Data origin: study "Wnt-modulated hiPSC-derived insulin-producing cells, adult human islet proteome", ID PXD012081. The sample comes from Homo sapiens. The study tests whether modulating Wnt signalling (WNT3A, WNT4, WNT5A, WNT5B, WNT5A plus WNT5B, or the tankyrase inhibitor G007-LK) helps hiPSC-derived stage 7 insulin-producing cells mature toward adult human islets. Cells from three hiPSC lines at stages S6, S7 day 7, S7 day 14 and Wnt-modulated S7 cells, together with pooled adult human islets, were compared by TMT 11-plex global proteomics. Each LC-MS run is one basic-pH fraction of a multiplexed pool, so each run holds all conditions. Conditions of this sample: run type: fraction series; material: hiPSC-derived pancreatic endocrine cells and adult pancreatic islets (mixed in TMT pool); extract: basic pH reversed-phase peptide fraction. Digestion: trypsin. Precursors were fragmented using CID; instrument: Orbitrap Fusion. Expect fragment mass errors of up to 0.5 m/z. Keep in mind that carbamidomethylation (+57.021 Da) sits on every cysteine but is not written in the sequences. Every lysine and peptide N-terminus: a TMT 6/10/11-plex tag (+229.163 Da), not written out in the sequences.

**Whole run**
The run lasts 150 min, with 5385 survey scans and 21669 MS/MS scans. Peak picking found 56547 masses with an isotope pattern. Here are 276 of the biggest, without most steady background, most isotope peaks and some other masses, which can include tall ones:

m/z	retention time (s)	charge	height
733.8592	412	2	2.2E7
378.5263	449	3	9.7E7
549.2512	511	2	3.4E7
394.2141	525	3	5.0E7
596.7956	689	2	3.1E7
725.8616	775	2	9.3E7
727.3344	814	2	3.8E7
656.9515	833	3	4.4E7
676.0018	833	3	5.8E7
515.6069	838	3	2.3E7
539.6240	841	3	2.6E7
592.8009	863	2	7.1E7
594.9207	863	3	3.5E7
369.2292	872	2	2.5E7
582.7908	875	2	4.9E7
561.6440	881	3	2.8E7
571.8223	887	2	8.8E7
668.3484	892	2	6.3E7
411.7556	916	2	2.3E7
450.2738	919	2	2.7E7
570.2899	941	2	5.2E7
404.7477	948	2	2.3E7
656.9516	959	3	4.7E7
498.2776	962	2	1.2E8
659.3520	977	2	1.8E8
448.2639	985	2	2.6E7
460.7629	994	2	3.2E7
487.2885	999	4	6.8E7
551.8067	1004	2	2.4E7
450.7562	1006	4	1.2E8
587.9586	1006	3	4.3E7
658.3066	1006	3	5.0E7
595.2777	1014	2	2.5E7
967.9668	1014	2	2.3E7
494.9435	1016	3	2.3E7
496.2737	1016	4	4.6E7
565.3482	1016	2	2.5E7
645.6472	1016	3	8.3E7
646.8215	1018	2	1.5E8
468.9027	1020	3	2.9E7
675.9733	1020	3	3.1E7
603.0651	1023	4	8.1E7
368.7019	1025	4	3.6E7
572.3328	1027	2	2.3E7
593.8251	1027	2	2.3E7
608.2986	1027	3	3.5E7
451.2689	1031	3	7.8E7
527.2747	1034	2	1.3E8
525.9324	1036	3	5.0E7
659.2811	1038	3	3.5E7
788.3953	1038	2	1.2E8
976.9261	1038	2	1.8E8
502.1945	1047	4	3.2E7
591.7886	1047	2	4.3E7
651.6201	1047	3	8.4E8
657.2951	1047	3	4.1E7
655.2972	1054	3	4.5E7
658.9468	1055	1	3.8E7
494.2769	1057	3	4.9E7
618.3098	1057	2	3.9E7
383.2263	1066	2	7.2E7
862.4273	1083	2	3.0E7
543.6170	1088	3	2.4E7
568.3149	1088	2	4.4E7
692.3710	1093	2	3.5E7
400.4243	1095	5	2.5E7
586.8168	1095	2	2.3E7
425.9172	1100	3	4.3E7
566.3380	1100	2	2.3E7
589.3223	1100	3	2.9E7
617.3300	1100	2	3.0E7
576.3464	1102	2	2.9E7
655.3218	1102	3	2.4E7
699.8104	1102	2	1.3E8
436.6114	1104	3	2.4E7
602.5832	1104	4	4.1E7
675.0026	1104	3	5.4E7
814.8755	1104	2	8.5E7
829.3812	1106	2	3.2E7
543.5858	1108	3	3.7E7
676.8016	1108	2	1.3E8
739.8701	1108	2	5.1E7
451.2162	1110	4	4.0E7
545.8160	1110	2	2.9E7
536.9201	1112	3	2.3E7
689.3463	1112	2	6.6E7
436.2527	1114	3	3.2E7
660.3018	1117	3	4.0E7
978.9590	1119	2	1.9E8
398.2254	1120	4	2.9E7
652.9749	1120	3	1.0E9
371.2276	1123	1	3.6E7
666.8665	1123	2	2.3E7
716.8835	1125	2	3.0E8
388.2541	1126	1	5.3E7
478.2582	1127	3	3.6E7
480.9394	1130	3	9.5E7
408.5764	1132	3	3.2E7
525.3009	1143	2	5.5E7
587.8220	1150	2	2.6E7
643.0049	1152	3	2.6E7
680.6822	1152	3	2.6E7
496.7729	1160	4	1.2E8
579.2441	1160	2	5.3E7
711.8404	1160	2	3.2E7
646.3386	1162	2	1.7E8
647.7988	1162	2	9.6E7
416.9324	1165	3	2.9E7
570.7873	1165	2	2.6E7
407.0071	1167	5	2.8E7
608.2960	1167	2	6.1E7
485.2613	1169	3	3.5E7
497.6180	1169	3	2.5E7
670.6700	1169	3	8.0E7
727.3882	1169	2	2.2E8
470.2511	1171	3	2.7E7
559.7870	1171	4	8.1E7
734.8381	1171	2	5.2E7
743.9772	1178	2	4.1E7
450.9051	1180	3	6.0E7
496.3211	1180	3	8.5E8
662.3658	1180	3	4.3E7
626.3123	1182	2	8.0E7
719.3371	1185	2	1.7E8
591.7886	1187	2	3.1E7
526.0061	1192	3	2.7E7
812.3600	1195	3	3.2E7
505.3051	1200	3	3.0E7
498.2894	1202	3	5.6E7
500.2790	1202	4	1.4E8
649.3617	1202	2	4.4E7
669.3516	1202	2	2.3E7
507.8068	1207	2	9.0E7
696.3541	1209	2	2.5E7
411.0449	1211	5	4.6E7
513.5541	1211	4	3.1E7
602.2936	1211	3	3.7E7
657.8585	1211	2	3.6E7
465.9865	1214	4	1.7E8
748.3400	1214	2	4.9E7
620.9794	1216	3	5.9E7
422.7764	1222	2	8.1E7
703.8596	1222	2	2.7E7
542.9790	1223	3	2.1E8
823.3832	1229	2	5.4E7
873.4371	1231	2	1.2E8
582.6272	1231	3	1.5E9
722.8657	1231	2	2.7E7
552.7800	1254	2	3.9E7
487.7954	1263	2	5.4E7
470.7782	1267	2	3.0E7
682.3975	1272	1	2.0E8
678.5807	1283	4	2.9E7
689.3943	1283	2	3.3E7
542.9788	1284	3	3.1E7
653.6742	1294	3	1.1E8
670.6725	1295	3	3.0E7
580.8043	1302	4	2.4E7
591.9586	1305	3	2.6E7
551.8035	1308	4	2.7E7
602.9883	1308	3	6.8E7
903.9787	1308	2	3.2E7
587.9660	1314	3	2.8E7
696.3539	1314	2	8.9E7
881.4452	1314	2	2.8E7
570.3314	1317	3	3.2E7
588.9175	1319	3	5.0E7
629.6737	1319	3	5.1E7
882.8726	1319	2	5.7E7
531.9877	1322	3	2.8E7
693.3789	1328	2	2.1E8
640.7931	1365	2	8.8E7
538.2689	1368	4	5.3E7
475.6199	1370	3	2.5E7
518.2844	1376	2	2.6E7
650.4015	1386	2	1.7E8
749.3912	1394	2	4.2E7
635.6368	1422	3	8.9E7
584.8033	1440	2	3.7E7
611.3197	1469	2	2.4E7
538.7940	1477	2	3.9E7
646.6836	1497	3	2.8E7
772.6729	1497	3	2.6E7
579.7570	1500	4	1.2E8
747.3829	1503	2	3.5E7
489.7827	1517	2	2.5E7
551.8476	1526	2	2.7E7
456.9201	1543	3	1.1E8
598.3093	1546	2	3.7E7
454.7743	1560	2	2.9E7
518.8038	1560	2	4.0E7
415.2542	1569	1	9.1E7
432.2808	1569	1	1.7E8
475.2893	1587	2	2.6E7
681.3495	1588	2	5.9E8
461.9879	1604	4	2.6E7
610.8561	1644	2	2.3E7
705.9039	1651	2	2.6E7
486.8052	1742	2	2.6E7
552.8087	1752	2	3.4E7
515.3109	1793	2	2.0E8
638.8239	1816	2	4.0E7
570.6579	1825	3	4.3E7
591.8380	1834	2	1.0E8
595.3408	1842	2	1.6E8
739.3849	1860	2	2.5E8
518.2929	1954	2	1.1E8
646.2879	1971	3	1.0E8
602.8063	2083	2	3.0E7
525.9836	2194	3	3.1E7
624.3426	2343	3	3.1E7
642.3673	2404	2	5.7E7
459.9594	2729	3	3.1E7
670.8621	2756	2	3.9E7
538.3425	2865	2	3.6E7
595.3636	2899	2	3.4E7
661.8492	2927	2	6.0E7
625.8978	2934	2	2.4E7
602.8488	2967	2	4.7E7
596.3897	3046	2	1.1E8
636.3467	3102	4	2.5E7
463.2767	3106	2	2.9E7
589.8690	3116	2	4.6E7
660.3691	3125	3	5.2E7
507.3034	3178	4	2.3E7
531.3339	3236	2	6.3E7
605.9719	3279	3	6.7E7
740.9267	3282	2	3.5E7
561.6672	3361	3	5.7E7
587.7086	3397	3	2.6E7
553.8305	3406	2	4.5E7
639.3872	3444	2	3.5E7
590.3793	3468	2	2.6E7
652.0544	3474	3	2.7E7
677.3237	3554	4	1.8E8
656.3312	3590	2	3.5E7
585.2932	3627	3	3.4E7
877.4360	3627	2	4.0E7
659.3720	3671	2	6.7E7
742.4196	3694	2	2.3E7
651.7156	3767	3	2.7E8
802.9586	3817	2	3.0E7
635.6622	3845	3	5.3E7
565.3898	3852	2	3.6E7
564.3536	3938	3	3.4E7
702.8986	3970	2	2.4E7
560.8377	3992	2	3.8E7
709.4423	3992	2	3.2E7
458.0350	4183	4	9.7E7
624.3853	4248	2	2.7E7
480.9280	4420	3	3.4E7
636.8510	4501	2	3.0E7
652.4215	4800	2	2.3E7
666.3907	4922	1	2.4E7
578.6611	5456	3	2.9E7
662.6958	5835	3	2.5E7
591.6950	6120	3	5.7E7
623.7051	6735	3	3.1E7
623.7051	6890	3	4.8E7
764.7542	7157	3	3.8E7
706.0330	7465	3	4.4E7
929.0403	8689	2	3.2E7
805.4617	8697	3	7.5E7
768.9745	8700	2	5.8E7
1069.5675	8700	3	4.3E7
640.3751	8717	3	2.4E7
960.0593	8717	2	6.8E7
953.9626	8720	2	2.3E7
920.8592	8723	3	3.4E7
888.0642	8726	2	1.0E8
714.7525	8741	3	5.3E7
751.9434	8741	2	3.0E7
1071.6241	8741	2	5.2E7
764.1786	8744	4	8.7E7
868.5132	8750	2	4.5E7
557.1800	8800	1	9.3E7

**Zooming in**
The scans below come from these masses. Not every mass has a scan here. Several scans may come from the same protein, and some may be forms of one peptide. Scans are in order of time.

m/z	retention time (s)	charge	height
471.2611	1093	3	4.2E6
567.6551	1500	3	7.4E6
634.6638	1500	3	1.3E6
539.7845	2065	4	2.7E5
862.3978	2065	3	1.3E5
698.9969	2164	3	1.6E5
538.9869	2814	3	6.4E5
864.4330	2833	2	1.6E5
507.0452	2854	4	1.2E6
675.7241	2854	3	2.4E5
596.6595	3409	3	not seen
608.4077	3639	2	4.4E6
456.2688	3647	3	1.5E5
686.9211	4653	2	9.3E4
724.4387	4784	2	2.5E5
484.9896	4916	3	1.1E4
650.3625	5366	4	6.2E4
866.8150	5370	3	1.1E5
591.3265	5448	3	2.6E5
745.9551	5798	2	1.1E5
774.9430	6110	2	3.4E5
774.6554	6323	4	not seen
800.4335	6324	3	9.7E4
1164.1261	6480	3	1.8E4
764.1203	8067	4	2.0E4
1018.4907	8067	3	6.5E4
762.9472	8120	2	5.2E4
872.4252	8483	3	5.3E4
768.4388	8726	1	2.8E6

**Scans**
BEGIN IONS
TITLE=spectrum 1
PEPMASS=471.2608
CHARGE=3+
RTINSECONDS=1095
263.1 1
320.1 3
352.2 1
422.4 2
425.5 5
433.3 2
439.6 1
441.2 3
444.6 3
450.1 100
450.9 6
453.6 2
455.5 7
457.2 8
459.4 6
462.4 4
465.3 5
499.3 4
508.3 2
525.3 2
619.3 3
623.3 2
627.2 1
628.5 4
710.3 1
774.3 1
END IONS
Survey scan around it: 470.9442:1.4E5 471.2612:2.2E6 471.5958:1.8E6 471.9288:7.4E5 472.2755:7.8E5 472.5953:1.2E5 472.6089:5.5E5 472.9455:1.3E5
Call: GPDGM(ox)ALPRPR
Chance of being right: 90%
Protein: Major vault protein (MVP, Q14764)
Matched peaks: 457.2 y8^2 | 499.3 b3 | 508.3 y4-NH3 | 525.3 y4 | 619.3 b10^2 | 774.3 b6

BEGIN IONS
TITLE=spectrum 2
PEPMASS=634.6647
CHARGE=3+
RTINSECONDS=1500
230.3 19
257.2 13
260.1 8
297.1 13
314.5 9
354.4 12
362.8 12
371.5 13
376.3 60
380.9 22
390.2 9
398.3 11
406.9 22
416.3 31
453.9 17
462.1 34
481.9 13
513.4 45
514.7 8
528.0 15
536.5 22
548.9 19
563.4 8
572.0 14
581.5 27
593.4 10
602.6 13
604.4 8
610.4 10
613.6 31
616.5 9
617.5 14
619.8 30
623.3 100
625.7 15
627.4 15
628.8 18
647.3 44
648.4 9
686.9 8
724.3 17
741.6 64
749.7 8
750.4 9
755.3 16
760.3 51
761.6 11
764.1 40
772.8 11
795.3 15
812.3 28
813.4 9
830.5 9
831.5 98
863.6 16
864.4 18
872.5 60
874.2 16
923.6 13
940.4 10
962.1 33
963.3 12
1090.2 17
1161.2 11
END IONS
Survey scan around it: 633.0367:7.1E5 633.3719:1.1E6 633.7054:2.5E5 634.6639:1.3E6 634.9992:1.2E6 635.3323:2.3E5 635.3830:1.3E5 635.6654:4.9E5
Call: CAGEIAMQANNHK
Chance of being right: 99%
Protein: Neuroendocrine convertase 1 (PCSK1, P29120)
Matched peaks: 257.2 y2^2 | 260.1 b3^2 | 376.3 y1 | 390.2 b1 | 416.3 b6^2 | 481.9 b7^2 | 513.4 y2 | 536.5 y7^2 | 572.0 y8^2 | 581.5 b9^2 | 610.4 y3-NH3 | 627.4 y3 | 647.3 b4 | 648.4 b4 M+1 | 724.3 y4-NH3 | 741.6 y4 | 760.3 b5 | 764.1 b12^2 | 812.3 y5 | 813.4 y5 M+1 | 831.5 b6 | 940.4 y6

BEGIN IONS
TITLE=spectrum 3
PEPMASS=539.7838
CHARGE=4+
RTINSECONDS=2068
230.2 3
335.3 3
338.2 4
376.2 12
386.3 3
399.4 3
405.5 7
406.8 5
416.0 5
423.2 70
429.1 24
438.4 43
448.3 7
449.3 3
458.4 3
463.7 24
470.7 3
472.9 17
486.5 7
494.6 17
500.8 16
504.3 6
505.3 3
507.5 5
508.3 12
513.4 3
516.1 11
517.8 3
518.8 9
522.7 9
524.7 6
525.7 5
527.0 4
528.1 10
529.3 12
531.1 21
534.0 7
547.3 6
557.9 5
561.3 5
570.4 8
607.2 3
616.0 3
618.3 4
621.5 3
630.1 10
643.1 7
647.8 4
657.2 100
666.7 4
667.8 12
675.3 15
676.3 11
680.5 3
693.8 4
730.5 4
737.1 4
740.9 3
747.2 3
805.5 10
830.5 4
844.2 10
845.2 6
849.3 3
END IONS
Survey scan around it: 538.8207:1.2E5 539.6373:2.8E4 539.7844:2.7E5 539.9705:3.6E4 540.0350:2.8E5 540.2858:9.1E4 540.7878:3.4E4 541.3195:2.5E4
Call: unassigned

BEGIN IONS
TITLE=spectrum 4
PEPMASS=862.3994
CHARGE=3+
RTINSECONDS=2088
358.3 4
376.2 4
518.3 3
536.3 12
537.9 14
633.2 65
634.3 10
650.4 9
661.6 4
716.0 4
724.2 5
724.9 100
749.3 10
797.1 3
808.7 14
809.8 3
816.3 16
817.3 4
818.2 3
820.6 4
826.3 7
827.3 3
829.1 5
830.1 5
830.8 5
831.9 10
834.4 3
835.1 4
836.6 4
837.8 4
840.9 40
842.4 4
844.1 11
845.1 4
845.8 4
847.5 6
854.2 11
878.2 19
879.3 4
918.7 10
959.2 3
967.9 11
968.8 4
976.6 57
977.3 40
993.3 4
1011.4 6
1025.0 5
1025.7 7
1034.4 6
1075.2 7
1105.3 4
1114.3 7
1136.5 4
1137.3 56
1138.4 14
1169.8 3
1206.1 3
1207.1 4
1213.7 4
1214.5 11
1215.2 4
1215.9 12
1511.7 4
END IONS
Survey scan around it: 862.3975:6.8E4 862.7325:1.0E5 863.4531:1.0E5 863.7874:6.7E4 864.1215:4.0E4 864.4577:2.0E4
Call: QCN(deam)GIRDCVDGSDEVNCK
Chance of being right: 98%
Protein: Very low-density lipoprotein receptor (VLDLR, P98155)
Matched peaks: 376.2 y1 | 536.3 y2 | 537.9 b7^2 | 633.2 b3 | 634.3 b3 M+1 | 650.4 y3 | 724.9 b10^2 | 749.3 y4 | 854.2 b13^2 | 878.2 y5 | 879.3 y5 M+1 | 918.7 b14^2 | 967.9 y15-H2O^2 | 976.6 y15^2 | 993.3 y6 | 1034.4 y16^2 | 1114.3 y17^2 | 1137.3 y8 | 1138.4 y8 M+1 | 1511.7 y11

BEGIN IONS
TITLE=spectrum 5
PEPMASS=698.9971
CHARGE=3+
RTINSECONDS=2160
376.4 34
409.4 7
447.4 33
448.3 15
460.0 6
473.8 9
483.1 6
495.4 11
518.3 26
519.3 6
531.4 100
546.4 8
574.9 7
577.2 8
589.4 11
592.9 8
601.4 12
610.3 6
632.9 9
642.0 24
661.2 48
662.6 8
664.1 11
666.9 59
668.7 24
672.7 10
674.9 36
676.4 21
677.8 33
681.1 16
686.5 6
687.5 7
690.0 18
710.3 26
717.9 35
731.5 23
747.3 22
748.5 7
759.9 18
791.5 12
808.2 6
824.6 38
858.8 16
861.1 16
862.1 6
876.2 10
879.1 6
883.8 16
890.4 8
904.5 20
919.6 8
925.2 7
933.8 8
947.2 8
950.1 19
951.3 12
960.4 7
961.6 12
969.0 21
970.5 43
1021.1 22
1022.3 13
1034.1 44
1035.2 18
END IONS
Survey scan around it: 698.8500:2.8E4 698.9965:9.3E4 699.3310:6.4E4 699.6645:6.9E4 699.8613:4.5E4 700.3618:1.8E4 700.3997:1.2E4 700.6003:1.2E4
Call: VGCDREDSAEAVECLR
Chance of being right: 99%
Protein: Neuroligin-2 (NLGN2, Q8NFZ4)
Matched peaks: 409.4 b5^2 | 473.8 b6^2 | 531.4 b7^2 | 546.4 b3 | 577.2 y4 | 601.4 b9-H2O^2 | 610.3 b9^2 | 661.2 b4 | 674.9 b10^2 | 676.4 y5 | 710.3 b11^2 | 717.9 y12^2 | 747.3 y6 | 759.9 b12^2 | 824.6 b13^2 | 876.2 y7 | 883.8 y15^2 | 904.5 b14^2 | 947.2 y8

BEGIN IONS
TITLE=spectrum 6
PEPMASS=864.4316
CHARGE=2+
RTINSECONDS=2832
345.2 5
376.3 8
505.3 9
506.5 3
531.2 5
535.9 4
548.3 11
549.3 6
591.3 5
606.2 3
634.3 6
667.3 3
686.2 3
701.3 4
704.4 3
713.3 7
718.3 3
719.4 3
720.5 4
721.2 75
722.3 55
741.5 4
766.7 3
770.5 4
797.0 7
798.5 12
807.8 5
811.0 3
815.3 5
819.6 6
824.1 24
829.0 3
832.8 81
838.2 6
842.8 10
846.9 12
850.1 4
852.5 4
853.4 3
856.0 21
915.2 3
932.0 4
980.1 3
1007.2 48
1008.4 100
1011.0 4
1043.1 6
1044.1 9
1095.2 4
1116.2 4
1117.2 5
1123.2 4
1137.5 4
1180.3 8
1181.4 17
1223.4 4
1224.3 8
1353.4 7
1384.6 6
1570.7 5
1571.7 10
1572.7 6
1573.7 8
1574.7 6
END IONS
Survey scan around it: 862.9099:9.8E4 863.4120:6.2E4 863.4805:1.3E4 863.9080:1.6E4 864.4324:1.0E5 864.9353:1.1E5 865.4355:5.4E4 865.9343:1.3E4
Call: DCTDPLYEEK
Chance of being right: 99%
Protein: Thrombospondin type-1 domain-containing protein 7A (THSD7A, Q9UPZ6)
Matched peaks: 345.2 b1 | 376.3 y1 | 505.3 y2 or b2 | 606.2 b3 | 634.3 y3 | 721.2 b4 | 1007.2 y6

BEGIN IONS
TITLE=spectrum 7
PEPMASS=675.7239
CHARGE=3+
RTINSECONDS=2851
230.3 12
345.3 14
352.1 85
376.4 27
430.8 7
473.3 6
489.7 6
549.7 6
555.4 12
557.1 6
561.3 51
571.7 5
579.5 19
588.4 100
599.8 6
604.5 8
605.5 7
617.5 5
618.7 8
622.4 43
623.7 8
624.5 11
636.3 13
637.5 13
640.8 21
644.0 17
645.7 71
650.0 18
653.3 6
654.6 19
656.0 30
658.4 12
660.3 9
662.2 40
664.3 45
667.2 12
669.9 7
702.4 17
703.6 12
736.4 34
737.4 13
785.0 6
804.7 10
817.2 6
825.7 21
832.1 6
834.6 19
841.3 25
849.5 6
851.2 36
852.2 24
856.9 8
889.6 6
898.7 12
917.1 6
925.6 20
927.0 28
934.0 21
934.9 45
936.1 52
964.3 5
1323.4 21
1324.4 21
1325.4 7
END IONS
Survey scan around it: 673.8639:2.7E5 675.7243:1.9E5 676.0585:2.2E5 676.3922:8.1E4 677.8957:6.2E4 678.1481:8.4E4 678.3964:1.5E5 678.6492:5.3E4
Call: DLYDDKDGLRK
Chance of being right: 98%
Protein: Splicing factor 3A subunit 3 (SF3A3, Q12874)
Matched peaks: 345.3 b1 | 352.1 y4^2 | 376.4 y1 | 430.8 y7^3 | 561.3 y10^3 | 636.3 y7-H2O^2 | 645.7 y7^2 | 653.3 b7-H2O^2 | 662.2 b7^2 | 669.9 prec-H2O^3 | 702.4 y4 | 736.4 b4 | 737.4 b4 M+1 | 825.7 b10^2 | 832.1 y10-H2O^2 | 841.3 y10^2 | 851.2 b5 | 852.2 b5 M+1 | 1323.4 b7 | 1324.4 b7 M+1

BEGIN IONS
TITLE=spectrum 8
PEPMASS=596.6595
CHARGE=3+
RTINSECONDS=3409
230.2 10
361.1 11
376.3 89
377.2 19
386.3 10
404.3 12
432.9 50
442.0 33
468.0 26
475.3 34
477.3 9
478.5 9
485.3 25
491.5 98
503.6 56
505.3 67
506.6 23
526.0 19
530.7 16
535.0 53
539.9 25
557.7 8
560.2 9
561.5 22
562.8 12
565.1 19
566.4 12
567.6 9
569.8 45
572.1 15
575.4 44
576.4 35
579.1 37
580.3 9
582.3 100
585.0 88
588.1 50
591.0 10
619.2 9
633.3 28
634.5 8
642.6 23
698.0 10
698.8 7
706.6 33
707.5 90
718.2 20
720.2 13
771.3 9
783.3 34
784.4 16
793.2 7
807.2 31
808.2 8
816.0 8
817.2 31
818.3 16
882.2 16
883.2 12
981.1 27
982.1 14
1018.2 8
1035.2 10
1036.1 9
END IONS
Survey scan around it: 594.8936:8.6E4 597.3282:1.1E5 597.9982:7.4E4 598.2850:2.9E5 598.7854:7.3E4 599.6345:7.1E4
Call: VTFM(ox)SAVSSQEK
Chance of being right: 99%
Protein: Leucyl-cystinyl aminopeptidase (LNPEP, Q9UIQ6)
Matched peaks: 376.3 y1 | 377.2 y1 M+1 | 404.3 y5^2 | 432.9 b6-H2O^2 | 442.0 b6^2 | 491.5 b7^2 | 505.3 y2 | 526.0 b8-H2O^2 | 535.0 b8^2 | 591.0 prec-H2O^3 | 633.3 y3 | 634.5 y3 M+1 | 642.6 b10^2 | 698.0 b11-H2O^2 | 720.2 y4 | 793.2 b5-H2O | 807.2 y5 | 808.2 y5 M+1

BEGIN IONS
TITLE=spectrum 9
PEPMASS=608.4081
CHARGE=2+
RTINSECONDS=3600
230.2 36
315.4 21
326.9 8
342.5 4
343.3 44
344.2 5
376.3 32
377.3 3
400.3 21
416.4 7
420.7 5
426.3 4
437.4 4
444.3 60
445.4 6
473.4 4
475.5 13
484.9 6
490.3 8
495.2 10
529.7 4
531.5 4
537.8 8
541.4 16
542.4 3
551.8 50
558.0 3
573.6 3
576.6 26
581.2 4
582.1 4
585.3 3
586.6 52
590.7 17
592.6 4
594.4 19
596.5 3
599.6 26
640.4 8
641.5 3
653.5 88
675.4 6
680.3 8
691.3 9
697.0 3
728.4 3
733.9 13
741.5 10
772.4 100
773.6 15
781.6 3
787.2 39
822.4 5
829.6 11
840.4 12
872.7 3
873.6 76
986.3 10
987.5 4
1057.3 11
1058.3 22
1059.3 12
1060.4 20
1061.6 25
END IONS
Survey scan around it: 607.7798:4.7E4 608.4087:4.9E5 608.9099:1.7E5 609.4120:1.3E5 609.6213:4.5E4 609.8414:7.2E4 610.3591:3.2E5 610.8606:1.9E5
Call: ITPVTVK
Chance of being right: 99%
Protein: Nucleolar and coiled-body phosphoprotein 1 (NOLC1, Q14978)
Matched peaks: 315.4 a1 | 343.3 b1 | 376.3 y1 | 377.3 y1 M+1 | 416.4 a2 | 426.3 b2-H2O | 437.4 y6^2 | 444.3 b2 | 445.4 b2 M+1 | 475.5 y2 | 541.4 b3 | 542.4 b3 M+1 | 576.6 y3 | 599.6 prec-H2O^2 | 640.4 b4 | 641.5 b4 M+1 | 741.5 b5 | 772.4 y5 | 840.4 b6 | 873.6 y6

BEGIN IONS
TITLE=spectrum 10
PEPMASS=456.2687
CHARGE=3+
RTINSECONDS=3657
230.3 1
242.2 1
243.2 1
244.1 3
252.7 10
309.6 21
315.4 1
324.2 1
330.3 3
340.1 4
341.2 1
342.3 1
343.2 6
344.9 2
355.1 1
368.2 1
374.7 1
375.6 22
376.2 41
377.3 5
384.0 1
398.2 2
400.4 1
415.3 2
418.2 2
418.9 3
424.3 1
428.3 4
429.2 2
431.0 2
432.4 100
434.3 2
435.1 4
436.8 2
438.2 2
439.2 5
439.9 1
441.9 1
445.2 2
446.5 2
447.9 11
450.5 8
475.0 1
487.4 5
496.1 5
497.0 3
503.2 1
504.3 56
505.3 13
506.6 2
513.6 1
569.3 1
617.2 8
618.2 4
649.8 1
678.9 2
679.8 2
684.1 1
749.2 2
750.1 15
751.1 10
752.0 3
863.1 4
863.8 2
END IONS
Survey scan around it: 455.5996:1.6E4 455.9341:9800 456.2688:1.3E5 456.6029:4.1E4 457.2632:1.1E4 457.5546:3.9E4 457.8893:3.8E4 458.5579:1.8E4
Call: AACFAIQK
Chance of being right: 98%
Protein: Serine palmitoyltransferase 1 (SPTLC1, O15269)
Matched peaks: 252.7 y2^2 | 309.6 y3^2 | 340.1 b4^2 | 375.6 b5^2 | 376.2 y1 | 377.3 y1 M+1 | 418.2 y5^2 | 432.4 b6^2 | 450.5 prec-H2O^3 | 496.1 b7^2 | 504.3 y2 | 505.3 y2 M+1 | 617.2 y3 | 618.2 y3 M+1 | 750.1 b5

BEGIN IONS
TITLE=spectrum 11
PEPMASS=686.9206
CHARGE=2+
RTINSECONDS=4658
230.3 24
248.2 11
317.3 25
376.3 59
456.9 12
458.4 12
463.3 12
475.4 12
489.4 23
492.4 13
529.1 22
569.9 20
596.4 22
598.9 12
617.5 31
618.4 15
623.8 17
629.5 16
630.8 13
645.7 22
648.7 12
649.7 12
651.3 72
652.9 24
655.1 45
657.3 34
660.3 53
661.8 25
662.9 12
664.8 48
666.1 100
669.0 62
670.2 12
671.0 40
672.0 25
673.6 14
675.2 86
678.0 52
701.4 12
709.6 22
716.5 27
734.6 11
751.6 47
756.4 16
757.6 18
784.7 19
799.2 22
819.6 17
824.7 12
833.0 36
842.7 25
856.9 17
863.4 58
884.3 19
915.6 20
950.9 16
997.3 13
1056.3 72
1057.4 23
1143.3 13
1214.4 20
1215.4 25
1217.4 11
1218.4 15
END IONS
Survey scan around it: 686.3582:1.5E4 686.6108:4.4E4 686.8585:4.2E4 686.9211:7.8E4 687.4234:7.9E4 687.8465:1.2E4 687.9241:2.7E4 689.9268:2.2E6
Call: SPGWVQIK
Chance of being right: 98%
Protein: Small G protein signaling modulator 3 (SGSM3, Q96HU1)
Matched peaks: 317.3 b1 | 376.3 y1 | 489.4 y2 | 529.1 y7^2 | 617.5 y3 | 618.4 y3 M+1 | 657.3 b4 | 678.0 prec-H2O^2 | 716.5 y4 | 756.4 b5 | 1056.3 y7 | 1057.4 y7 M+1

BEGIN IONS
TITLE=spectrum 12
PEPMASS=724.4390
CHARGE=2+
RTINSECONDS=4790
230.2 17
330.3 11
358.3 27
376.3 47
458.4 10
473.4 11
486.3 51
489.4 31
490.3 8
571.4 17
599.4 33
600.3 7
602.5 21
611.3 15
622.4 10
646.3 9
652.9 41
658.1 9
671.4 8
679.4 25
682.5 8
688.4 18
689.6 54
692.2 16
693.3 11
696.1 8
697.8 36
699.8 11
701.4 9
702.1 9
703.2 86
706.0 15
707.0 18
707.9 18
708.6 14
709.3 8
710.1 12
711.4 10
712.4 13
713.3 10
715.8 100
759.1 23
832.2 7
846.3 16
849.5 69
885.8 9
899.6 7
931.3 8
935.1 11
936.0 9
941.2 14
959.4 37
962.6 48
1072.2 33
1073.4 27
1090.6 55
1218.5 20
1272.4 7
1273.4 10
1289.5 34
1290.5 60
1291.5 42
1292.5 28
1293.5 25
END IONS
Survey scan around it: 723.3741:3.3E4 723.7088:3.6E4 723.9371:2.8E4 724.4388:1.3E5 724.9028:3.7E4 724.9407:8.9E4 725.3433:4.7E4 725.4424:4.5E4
Call: QQICSLLK
Chance of being right: 99%
Protein: tRNA (32-2'-O)-methyltransferase regulator THADA (THADA, Q6YHU6)
Matched peaks: 330.3 a1 | 358.3 b1 | 376.3 y1 | 458.4 a2 | 486.3 b2 | 489.4 y2 | 490.3 y2 M+1 | 571.4 a3 | 599.4 b3 | 600.3 b3 M+1 | 602.5 y3 | 671.4 y4-H2O | 689.6 y4 | 715.8 prec-H2O^2 | 849.5 y5 | 959.4 b6 | 962.6 y6 | 1090.6 y7

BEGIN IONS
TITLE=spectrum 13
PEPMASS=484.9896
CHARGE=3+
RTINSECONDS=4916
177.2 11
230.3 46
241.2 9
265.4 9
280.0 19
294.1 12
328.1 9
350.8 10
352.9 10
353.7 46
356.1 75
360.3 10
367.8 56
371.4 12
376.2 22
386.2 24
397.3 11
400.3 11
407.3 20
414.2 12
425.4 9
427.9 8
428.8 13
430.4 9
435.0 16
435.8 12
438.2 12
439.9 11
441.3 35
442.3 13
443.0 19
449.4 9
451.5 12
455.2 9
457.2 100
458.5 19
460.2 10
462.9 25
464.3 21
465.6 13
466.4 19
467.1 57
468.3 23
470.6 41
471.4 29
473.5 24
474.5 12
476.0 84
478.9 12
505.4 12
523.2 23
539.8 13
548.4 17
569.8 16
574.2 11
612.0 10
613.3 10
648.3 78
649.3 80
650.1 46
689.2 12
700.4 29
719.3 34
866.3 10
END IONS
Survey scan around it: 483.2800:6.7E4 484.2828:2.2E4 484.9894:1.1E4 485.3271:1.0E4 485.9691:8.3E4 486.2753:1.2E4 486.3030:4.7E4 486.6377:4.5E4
Call: unknown

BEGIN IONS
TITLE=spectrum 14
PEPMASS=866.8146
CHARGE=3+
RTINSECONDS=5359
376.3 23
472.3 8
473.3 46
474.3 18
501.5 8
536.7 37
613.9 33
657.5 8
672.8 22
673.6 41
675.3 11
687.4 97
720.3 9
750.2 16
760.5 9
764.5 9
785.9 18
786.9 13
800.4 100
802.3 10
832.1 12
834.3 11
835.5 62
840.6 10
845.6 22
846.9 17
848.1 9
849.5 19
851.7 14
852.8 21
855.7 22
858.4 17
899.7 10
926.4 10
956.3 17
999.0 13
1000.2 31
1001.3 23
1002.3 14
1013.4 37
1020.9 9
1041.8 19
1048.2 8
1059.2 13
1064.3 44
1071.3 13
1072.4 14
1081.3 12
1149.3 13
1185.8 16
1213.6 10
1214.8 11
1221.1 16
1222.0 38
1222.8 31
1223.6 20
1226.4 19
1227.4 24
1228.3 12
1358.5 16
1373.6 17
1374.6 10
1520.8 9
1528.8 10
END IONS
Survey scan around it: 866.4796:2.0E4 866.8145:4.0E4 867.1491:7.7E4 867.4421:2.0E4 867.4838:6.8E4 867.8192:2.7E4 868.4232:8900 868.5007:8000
Call: GWSGPKPGFPEPTNNTPK
Chance of being right: 99%
Protein: Double-stranded RNA-binding protein Staufen homolog 2 (STAU2, Q9NUL3)
Matched peaks: 376.3 y1 | 473.3 y2 or b2 | 536.7 b6^2 | 613.9 y9^2 | 687.4 y10^2 | 764.5 y12^2 | 800.4 b11^2 | 802.3 y5 | 956.3 b14^2 | 1000.2 y7 | 1001.3 y7 M+1 | 1013.4 b15^2 | 1373.6 y10 | 1374.6 y10 M+1

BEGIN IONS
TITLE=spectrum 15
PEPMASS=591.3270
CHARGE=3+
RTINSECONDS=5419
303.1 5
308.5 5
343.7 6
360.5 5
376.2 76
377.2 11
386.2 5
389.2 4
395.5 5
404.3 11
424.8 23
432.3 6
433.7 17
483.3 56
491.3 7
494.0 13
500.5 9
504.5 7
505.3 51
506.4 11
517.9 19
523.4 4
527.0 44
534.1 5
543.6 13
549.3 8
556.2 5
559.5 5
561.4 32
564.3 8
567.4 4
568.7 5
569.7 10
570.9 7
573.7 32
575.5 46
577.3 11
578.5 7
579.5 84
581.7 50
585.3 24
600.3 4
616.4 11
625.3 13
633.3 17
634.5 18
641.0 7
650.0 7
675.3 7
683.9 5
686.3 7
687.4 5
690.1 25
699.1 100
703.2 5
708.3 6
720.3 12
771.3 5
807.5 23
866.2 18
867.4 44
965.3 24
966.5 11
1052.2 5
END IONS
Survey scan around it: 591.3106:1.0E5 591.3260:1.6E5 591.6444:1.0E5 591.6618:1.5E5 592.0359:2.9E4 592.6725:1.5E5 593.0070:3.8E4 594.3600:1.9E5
Against scan 8, this peptide measures about 16.00 Da lighter. Recurring here: scan 8's y1, y2, y3, y4, y5 and y5^2. Moved by the same mass, divided by the ion's charge: scan 8's b6^2 to 433.7, b7^2 to 483.3, b8^2 to 527.0, b10^2 to 634.5.
Call: VTFMSAVSSQEK
Chance of being right: 99%
Protein: Leucyl-cystinyl aminopeptidase (LNPEP, Q9UIQ6)
Matched peaks: 376.2 y1 | 377.2 y1 M+1 | 404.3 y5^2 | 424.8 b6-H2O^2 | 433.7 b6^2 | 483.3 b7^2 | 505.3 y2 | 506.4 y2 M+1 | 517.9 b8-H2O^2 | 527.0 b8^2 | 549.3 a3 | 561.4 b9-H2O^2 | 577.3 b3 | 585.3 prec-H2O^3 | 625.3 b10-H2O^2 | 633.3 y3 | 634.5 b10^2 | 699.1 b11^2 | 708.3 b4 | 720.3 y4 | 807.5 y5 | 866.2 b6 | 965.3 b7

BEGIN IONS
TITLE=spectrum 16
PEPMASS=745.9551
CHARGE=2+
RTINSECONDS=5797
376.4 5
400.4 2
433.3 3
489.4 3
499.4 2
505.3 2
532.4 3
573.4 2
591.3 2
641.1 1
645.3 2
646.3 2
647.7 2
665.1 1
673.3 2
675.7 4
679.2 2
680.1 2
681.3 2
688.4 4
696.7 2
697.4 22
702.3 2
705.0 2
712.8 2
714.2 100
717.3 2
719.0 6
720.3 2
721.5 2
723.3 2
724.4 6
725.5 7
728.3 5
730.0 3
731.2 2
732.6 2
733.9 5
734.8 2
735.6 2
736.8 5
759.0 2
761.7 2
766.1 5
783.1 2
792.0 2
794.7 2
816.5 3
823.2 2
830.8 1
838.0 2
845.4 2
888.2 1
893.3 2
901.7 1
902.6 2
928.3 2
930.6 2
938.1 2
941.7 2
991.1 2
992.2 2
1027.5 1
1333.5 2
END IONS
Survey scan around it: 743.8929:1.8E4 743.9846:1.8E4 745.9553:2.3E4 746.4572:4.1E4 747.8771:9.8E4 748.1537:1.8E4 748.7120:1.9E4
Call: GLVM(ox)VAGELK
Chance of being right: 90%
Protein: LIM domain kinase 1 (LIMK1, P53667)
Matched peaks: 376.4 y1 | 489.4 y2 | 499.4 b3 | 646.3 b4 | 675.7 y4 | 816.5 b6

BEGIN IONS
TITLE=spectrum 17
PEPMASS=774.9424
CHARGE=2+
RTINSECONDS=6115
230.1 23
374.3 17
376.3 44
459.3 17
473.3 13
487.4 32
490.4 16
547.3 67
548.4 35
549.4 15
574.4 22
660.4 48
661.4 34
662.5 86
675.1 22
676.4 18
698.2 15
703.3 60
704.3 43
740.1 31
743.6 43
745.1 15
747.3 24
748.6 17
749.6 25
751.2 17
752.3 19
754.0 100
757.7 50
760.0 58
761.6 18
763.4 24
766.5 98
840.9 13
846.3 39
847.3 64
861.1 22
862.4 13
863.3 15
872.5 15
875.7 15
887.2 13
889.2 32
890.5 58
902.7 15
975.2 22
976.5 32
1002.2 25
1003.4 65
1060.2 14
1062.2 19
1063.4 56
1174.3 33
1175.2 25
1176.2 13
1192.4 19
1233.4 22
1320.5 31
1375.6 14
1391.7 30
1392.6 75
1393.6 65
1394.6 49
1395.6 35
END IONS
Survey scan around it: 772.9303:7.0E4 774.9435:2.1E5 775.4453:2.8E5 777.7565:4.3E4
Call: SGLSEWLGNK
Chance of being right: 99%
Protein: Solute carrier family 13 member 2 (SLC13A2, Q13183)
Matched peaks: 374.3 b2 | 376.3 y1 | 459.3 a3 | 473.3 y2-NH3 | 487.4 b3 | 490.4 y2 | 547.3 y3 | 574.4 b4 | 660.4 y4 | 703.3 b5 | 846.3 y5

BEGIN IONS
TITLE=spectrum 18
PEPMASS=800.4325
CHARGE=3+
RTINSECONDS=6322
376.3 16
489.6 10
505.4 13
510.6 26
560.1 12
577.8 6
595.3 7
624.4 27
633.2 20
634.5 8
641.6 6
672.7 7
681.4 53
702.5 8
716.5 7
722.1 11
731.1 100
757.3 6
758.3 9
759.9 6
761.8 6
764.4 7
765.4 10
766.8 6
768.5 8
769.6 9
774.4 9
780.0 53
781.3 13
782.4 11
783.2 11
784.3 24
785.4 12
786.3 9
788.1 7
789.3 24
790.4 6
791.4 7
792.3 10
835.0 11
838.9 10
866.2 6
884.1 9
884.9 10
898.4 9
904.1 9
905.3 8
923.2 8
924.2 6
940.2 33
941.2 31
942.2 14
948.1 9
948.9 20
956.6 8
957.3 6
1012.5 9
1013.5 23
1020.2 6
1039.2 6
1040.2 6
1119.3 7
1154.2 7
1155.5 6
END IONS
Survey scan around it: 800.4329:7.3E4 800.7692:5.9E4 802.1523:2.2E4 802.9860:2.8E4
Call: VHEPLVDVQNVCFQEK
Chance of being right: 99%
Protein: Ribonuclease pancreatic (RNASE1, P07998)
Matched peaks: 376.3 y1 | 505.4 y2 | 560.1 b8^2 | 595.3 b3 | 633.2 y3 | 780.0 y4 | 884.1 b13^2 | 923.2 y5-NH3 | 924.2 y5-NH3 M+1 | 940.2 y5 | 948.1 b14^2 | 1012.5 b15^2 | 1039.2 y6

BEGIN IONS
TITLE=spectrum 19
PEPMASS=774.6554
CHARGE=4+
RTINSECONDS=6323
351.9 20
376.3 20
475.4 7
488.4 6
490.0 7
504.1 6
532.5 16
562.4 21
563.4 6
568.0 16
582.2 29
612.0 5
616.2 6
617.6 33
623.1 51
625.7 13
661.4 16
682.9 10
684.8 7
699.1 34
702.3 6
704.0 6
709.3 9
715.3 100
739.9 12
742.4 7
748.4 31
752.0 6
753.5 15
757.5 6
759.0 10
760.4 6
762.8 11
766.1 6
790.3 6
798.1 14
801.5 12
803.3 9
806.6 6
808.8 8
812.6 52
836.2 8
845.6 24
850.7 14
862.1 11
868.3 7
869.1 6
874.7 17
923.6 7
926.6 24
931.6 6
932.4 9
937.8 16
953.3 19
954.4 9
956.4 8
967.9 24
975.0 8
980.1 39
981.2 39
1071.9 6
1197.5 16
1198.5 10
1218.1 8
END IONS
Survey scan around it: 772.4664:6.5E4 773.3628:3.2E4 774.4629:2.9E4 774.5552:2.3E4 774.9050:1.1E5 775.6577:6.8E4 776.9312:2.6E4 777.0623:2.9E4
Call: KDGSCGVAYVVQEPGDYEVSVK, carrying a sodium ion in place of a proton (+21.982 Da) at an undetermined site
Chance of being right: 90%
Protein: Filamin-A (FLNA, P21333)
Matched peaks: 351.9 b2^2 | 376.3 y1 | 475.4 y2 | 488.4 y6^2 | 532.5 b6^2 | 562.4 y3 | 563.4 y3 M+1 | 582.2 b7^2 | 617.6 b8^2 | 623.1 y9^2 | 661.4 y4 | 699.1 b9^2 | 748.4 b10^2 | 798.1 b11^2 | 812.6 y5 | 850.7 y13^2 | 862.1 b12^2 | 926.6 b13^2 | 932.4 y14^2 | 967.9 y15^2 | 975.0 b14^2 | 1197.5 y20^2 | 1218.1 b18^2

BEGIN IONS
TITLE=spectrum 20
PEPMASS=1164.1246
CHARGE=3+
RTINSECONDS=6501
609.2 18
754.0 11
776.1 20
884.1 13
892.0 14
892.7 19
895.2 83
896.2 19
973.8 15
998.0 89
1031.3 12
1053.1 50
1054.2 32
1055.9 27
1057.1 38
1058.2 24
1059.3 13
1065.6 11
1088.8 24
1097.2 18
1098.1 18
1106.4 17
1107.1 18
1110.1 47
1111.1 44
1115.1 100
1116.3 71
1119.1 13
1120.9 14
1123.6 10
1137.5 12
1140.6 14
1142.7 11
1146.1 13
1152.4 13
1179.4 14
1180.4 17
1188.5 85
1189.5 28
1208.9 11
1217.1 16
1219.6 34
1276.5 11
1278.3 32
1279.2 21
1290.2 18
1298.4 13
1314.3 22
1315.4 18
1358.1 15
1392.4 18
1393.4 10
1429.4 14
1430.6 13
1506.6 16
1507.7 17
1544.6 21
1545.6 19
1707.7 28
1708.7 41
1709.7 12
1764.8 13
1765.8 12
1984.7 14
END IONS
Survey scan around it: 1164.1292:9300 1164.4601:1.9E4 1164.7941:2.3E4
Call: GGD(-h2o)GYDGGYGGFDDYGGYNNYGYGNDGFDDR
Chance of being right: 40%
Competing matches: GGDGYD(-h2o)GGYGGFDDYGGYNNYGYGNDGFDDR (confidence 40%)
Protein: Heterogeneous nuclear ribonucleoprotein H3 (HNRNPH3, P31942)
Matched peaks (top candidate): 609.2 y5 | 776.1 b6 | 892.7 y16^2 | 895.2 y8 | 896.2 y8 M+1 | 973.8 y17^2 | 1031.3 y18^2 | 1053.1 b9 | 1054.2 b9 M+1 | 1088.8 y19^2 | 1097.2 y10-H2O | 1107.1 b20^2 | 1110.1 b10 | 1115.1 y10 | 1116.3 y10 M+1 | 1179.4 b21-H2O^2 | 1188.5 b21^2 | 1217.1 b22^2 | 1219.6 y22^2 | 1278.3 y11 | 1279.2 y11 M+1 | 1298.4 b23^2 | 1314.3 b12 | 1315.4 b12 M+1 | 1358.1 y25^2 | 1392.4 y12 | 1393.4 y12 M+1 | 1429.4 b13 | 1430.6 b13 M+1 | 1984.7 b18

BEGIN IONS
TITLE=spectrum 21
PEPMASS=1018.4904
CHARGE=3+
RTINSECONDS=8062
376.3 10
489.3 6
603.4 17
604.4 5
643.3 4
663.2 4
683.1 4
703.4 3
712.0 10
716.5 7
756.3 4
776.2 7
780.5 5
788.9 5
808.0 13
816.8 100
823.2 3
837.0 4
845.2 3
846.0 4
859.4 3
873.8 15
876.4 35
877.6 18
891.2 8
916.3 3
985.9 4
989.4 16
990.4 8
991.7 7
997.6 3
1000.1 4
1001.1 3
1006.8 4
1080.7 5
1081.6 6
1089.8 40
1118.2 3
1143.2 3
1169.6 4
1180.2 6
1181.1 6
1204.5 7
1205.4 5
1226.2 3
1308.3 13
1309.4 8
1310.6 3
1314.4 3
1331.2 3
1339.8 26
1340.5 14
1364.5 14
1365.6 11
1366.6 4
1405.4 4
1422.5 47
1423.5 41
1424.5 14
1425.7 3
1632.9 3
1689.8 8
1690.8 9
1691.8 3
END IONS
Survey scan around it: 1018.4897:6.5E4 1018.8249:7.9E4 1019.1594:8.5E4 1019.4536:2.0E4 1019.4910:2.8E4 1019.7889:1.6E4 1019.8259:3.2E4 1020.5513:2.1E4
Call: TCGDIDECQNPGICSQICINLK
Chance of being right: 99%
Protein: Very low-density lipoprotein receptor (VLDLR, P98155)
Matched peaks: 376.3 y1 | 489.3 y2 | 603.4 y3 | 604.4 y3 M+1 | 663.2 b4 | 712.0 b10^2 | 716.5 y4 | 776.2 b5 | 788.9 b12^2 | 816.8 y12^2 | 845.2 b13^2 | 859.4 y5-NH3 | 873.8 y13^2 | 876.4 y5 | 891.2 b6 | 916.3 b14-H2O^2 | 989.4 y6 | 990.4 y6 M+1 | 1089.8 b17^2 | 1169.6 b18^2 | 1180.2 b8 | 1204.5 y8 | 1205.4 y8 M+1 | 1308.3 b9 | 1309.4 b9 M+1 | 1339.8 b21^2 | 1364.5 y9 | 1365.6 y9 M+1 | 1405.4 b10-NH3 | 1422.5 b10 | 1423.5 b10 M+1 | 1689.8 b13 | 1690.8 b13 M+1

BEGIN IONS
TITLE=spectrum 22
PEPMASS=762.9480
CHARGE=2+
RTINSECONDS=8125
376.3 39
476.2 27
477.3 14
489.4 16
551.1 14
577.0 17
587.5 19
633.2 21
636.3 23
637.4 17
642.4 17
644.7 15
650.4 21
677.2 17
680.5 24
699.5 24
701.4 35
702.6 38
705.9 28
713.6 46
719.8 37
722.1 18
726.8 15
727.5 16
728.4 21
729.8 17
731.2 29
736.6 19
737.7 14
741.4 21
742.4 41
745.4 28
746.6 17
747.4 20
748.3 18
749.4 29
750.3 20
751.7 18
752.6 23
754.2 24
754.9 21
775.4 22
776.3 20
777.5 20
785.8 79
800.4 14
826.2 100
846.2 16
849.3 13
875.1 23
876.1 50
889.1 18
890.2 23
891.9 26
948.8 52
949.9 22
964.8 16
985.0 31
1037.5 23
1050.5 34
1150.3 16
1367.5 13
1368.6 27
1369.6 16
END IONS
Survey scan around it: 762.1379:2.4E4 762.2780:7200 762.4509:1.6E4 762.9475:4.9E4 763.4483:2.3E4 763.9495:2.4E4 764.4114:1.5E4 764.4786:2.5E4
Call: MDSNVLFLK
Chance of being right: 90%
Protein: Sulfotransferase 4A1 (SULT4A1, Q9BR01)
Matched peaks: 376.3 y1 | 476.2 b2 | 489.4 y2 | 636.3 y3 | 677.2 b4 | 749.4 y4 | 754.2 prec-H2O^2

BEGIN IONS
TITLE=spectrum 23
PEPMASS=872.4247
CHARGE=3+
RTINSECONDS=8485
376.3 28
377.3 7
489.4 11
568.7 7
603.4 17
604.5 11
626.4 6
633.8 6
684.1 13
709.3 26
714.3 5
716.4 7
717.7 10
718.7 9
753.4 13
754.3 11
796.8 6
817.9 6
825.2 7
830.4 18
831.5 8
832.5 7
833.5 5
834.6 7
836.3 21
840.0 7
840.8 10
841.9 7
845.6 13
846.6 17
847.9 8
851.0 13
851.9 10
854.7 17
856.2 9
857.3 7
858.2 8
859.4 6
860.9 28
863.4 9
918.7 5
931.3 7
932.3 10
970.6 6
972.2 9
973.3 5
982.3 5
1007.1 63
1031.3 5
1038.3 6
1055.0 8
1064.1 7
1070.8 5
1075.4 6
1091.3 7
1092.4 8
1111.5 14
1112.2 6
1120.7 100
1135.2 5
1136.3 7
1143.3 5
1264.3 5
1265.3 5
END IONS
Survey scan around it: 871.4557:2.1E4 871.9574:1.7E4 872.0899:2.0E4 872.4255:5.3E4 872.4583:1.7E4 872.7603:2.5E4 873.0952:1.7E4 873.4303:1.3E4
Call: EYGMDFYETSACTNLNIK isolated at M+1
Chance of being right: 65%
Competing matches: EYGMDFYETSACTN(deam)LNIK (confidence 20%)
Protein: Ras-related protein Rab-15 (RAB15, P59190)
Matched peaks (top candidate): 376.3 y1 | 377.3 y1 M+1 | 489.4 y2 | 603.4 y3 | 716.4 y4 | 717.7 b10-H2O^2 | 753.4 b11-H2O^2 | 825.2 b5 | 830.4 y5 | 831.5 y5 M+1 | 972.2 b6 | 973.3 b6 M+1

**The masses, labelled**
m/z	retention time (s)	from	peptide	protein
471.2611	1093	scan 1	GPDGM(ox)ALPRPR	MVP
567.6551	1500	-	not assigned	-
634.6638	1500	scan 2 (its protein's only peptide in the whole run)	CAGEIAMQANNHK	PCSK1 (rests on one peptide)
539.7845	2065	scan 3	not assigned	-
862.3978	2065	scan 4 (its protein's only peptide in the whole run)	QCN(deam)GIRDCVDGSDEVNCK	VLDLR (rests on one peptide)
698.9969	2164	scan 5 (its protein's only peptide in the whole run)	VGCDREDSAEAVECLR	NLGN2 (rests on one peptide)
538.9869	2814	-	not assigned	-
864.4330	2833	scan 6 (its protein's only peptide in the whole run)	DCTDPLYEEK	THSD7A (rests on one peptide)
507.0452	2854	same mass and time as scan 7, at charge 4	DLYDDKDGLRK	SF3A3
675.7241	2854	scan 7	DLYDDKDGLRK	SF3A3
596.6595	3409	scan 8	VTFM(ox)SAVSSQEK	LNPEP
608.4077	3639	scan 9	ITPVTVK	NOLC1
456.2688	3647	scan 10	AACFAIQK	SPTLC1
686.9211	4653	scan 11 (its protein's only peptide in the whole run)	SPGWVQIK	SGSM3 (rests on one peptide)
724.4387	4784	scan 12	QQICSLLK	THADA
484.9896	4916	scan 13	not assigned	-
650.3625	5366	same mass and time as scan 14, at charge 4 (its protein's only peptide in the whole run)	GWSGPKPGFPEPTNNTPK	STAU2 (rests on one peptide)
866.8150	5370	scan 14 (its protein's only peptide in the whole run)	GWSGPKPGFPEPTNNTPK	STAU2 (rests on one peptide)
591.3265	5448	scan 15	VTFMSAVSSQEK	LNPEP
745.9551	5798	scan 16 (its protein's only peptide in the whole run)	GLVM(ox)VAGELK	LIMK1 (rests on one peptide)
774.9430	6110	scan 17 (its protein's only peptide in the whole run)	SGLSEWLGNK	SLC13A2 (rests on one peptide)
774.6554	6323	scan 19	KDGSCGVAYVVQEPGDYEVSVK + a sodium ion in place of a proton (+21.982 Da) (site open)	FLNA
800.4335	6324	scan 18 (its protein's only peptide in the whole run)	VHEPLVDVQNVCFQEK	RNASE1 (rests on one peptide)
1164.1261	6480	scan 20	GGD(-h2o)GYDGGYGGFDDYGGYNNYGYGNDGFDDR (site uncertain)	HNRNPH3
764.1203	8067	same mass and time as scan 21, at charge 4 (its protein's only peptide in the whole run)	TCGDIDECQNPGICSQICINLK	VLDLR (rests on one peptide)
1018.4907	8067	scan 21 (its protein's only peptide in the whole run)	TCGDIDECQNPGICSQICINLK	VLDLR (rests on one peptide)
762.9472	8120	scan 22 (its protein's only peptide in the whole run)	MDSNVLFLK	SULT4A1 (rests on one peptide)
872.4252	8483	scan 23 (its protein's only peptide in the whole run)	EYGMDFYETSACTNLNIK isolated at M+1 (uncertain)	RAB15 (rests on one peptide)
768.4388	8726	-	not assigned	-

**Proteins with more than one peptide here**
- Scans 4 and 21: 2 peptides of Very low-density lipoprotein receptor (VLDLR, P98155). These scans cover residues 296-313 and 393-414 of its 873 residues.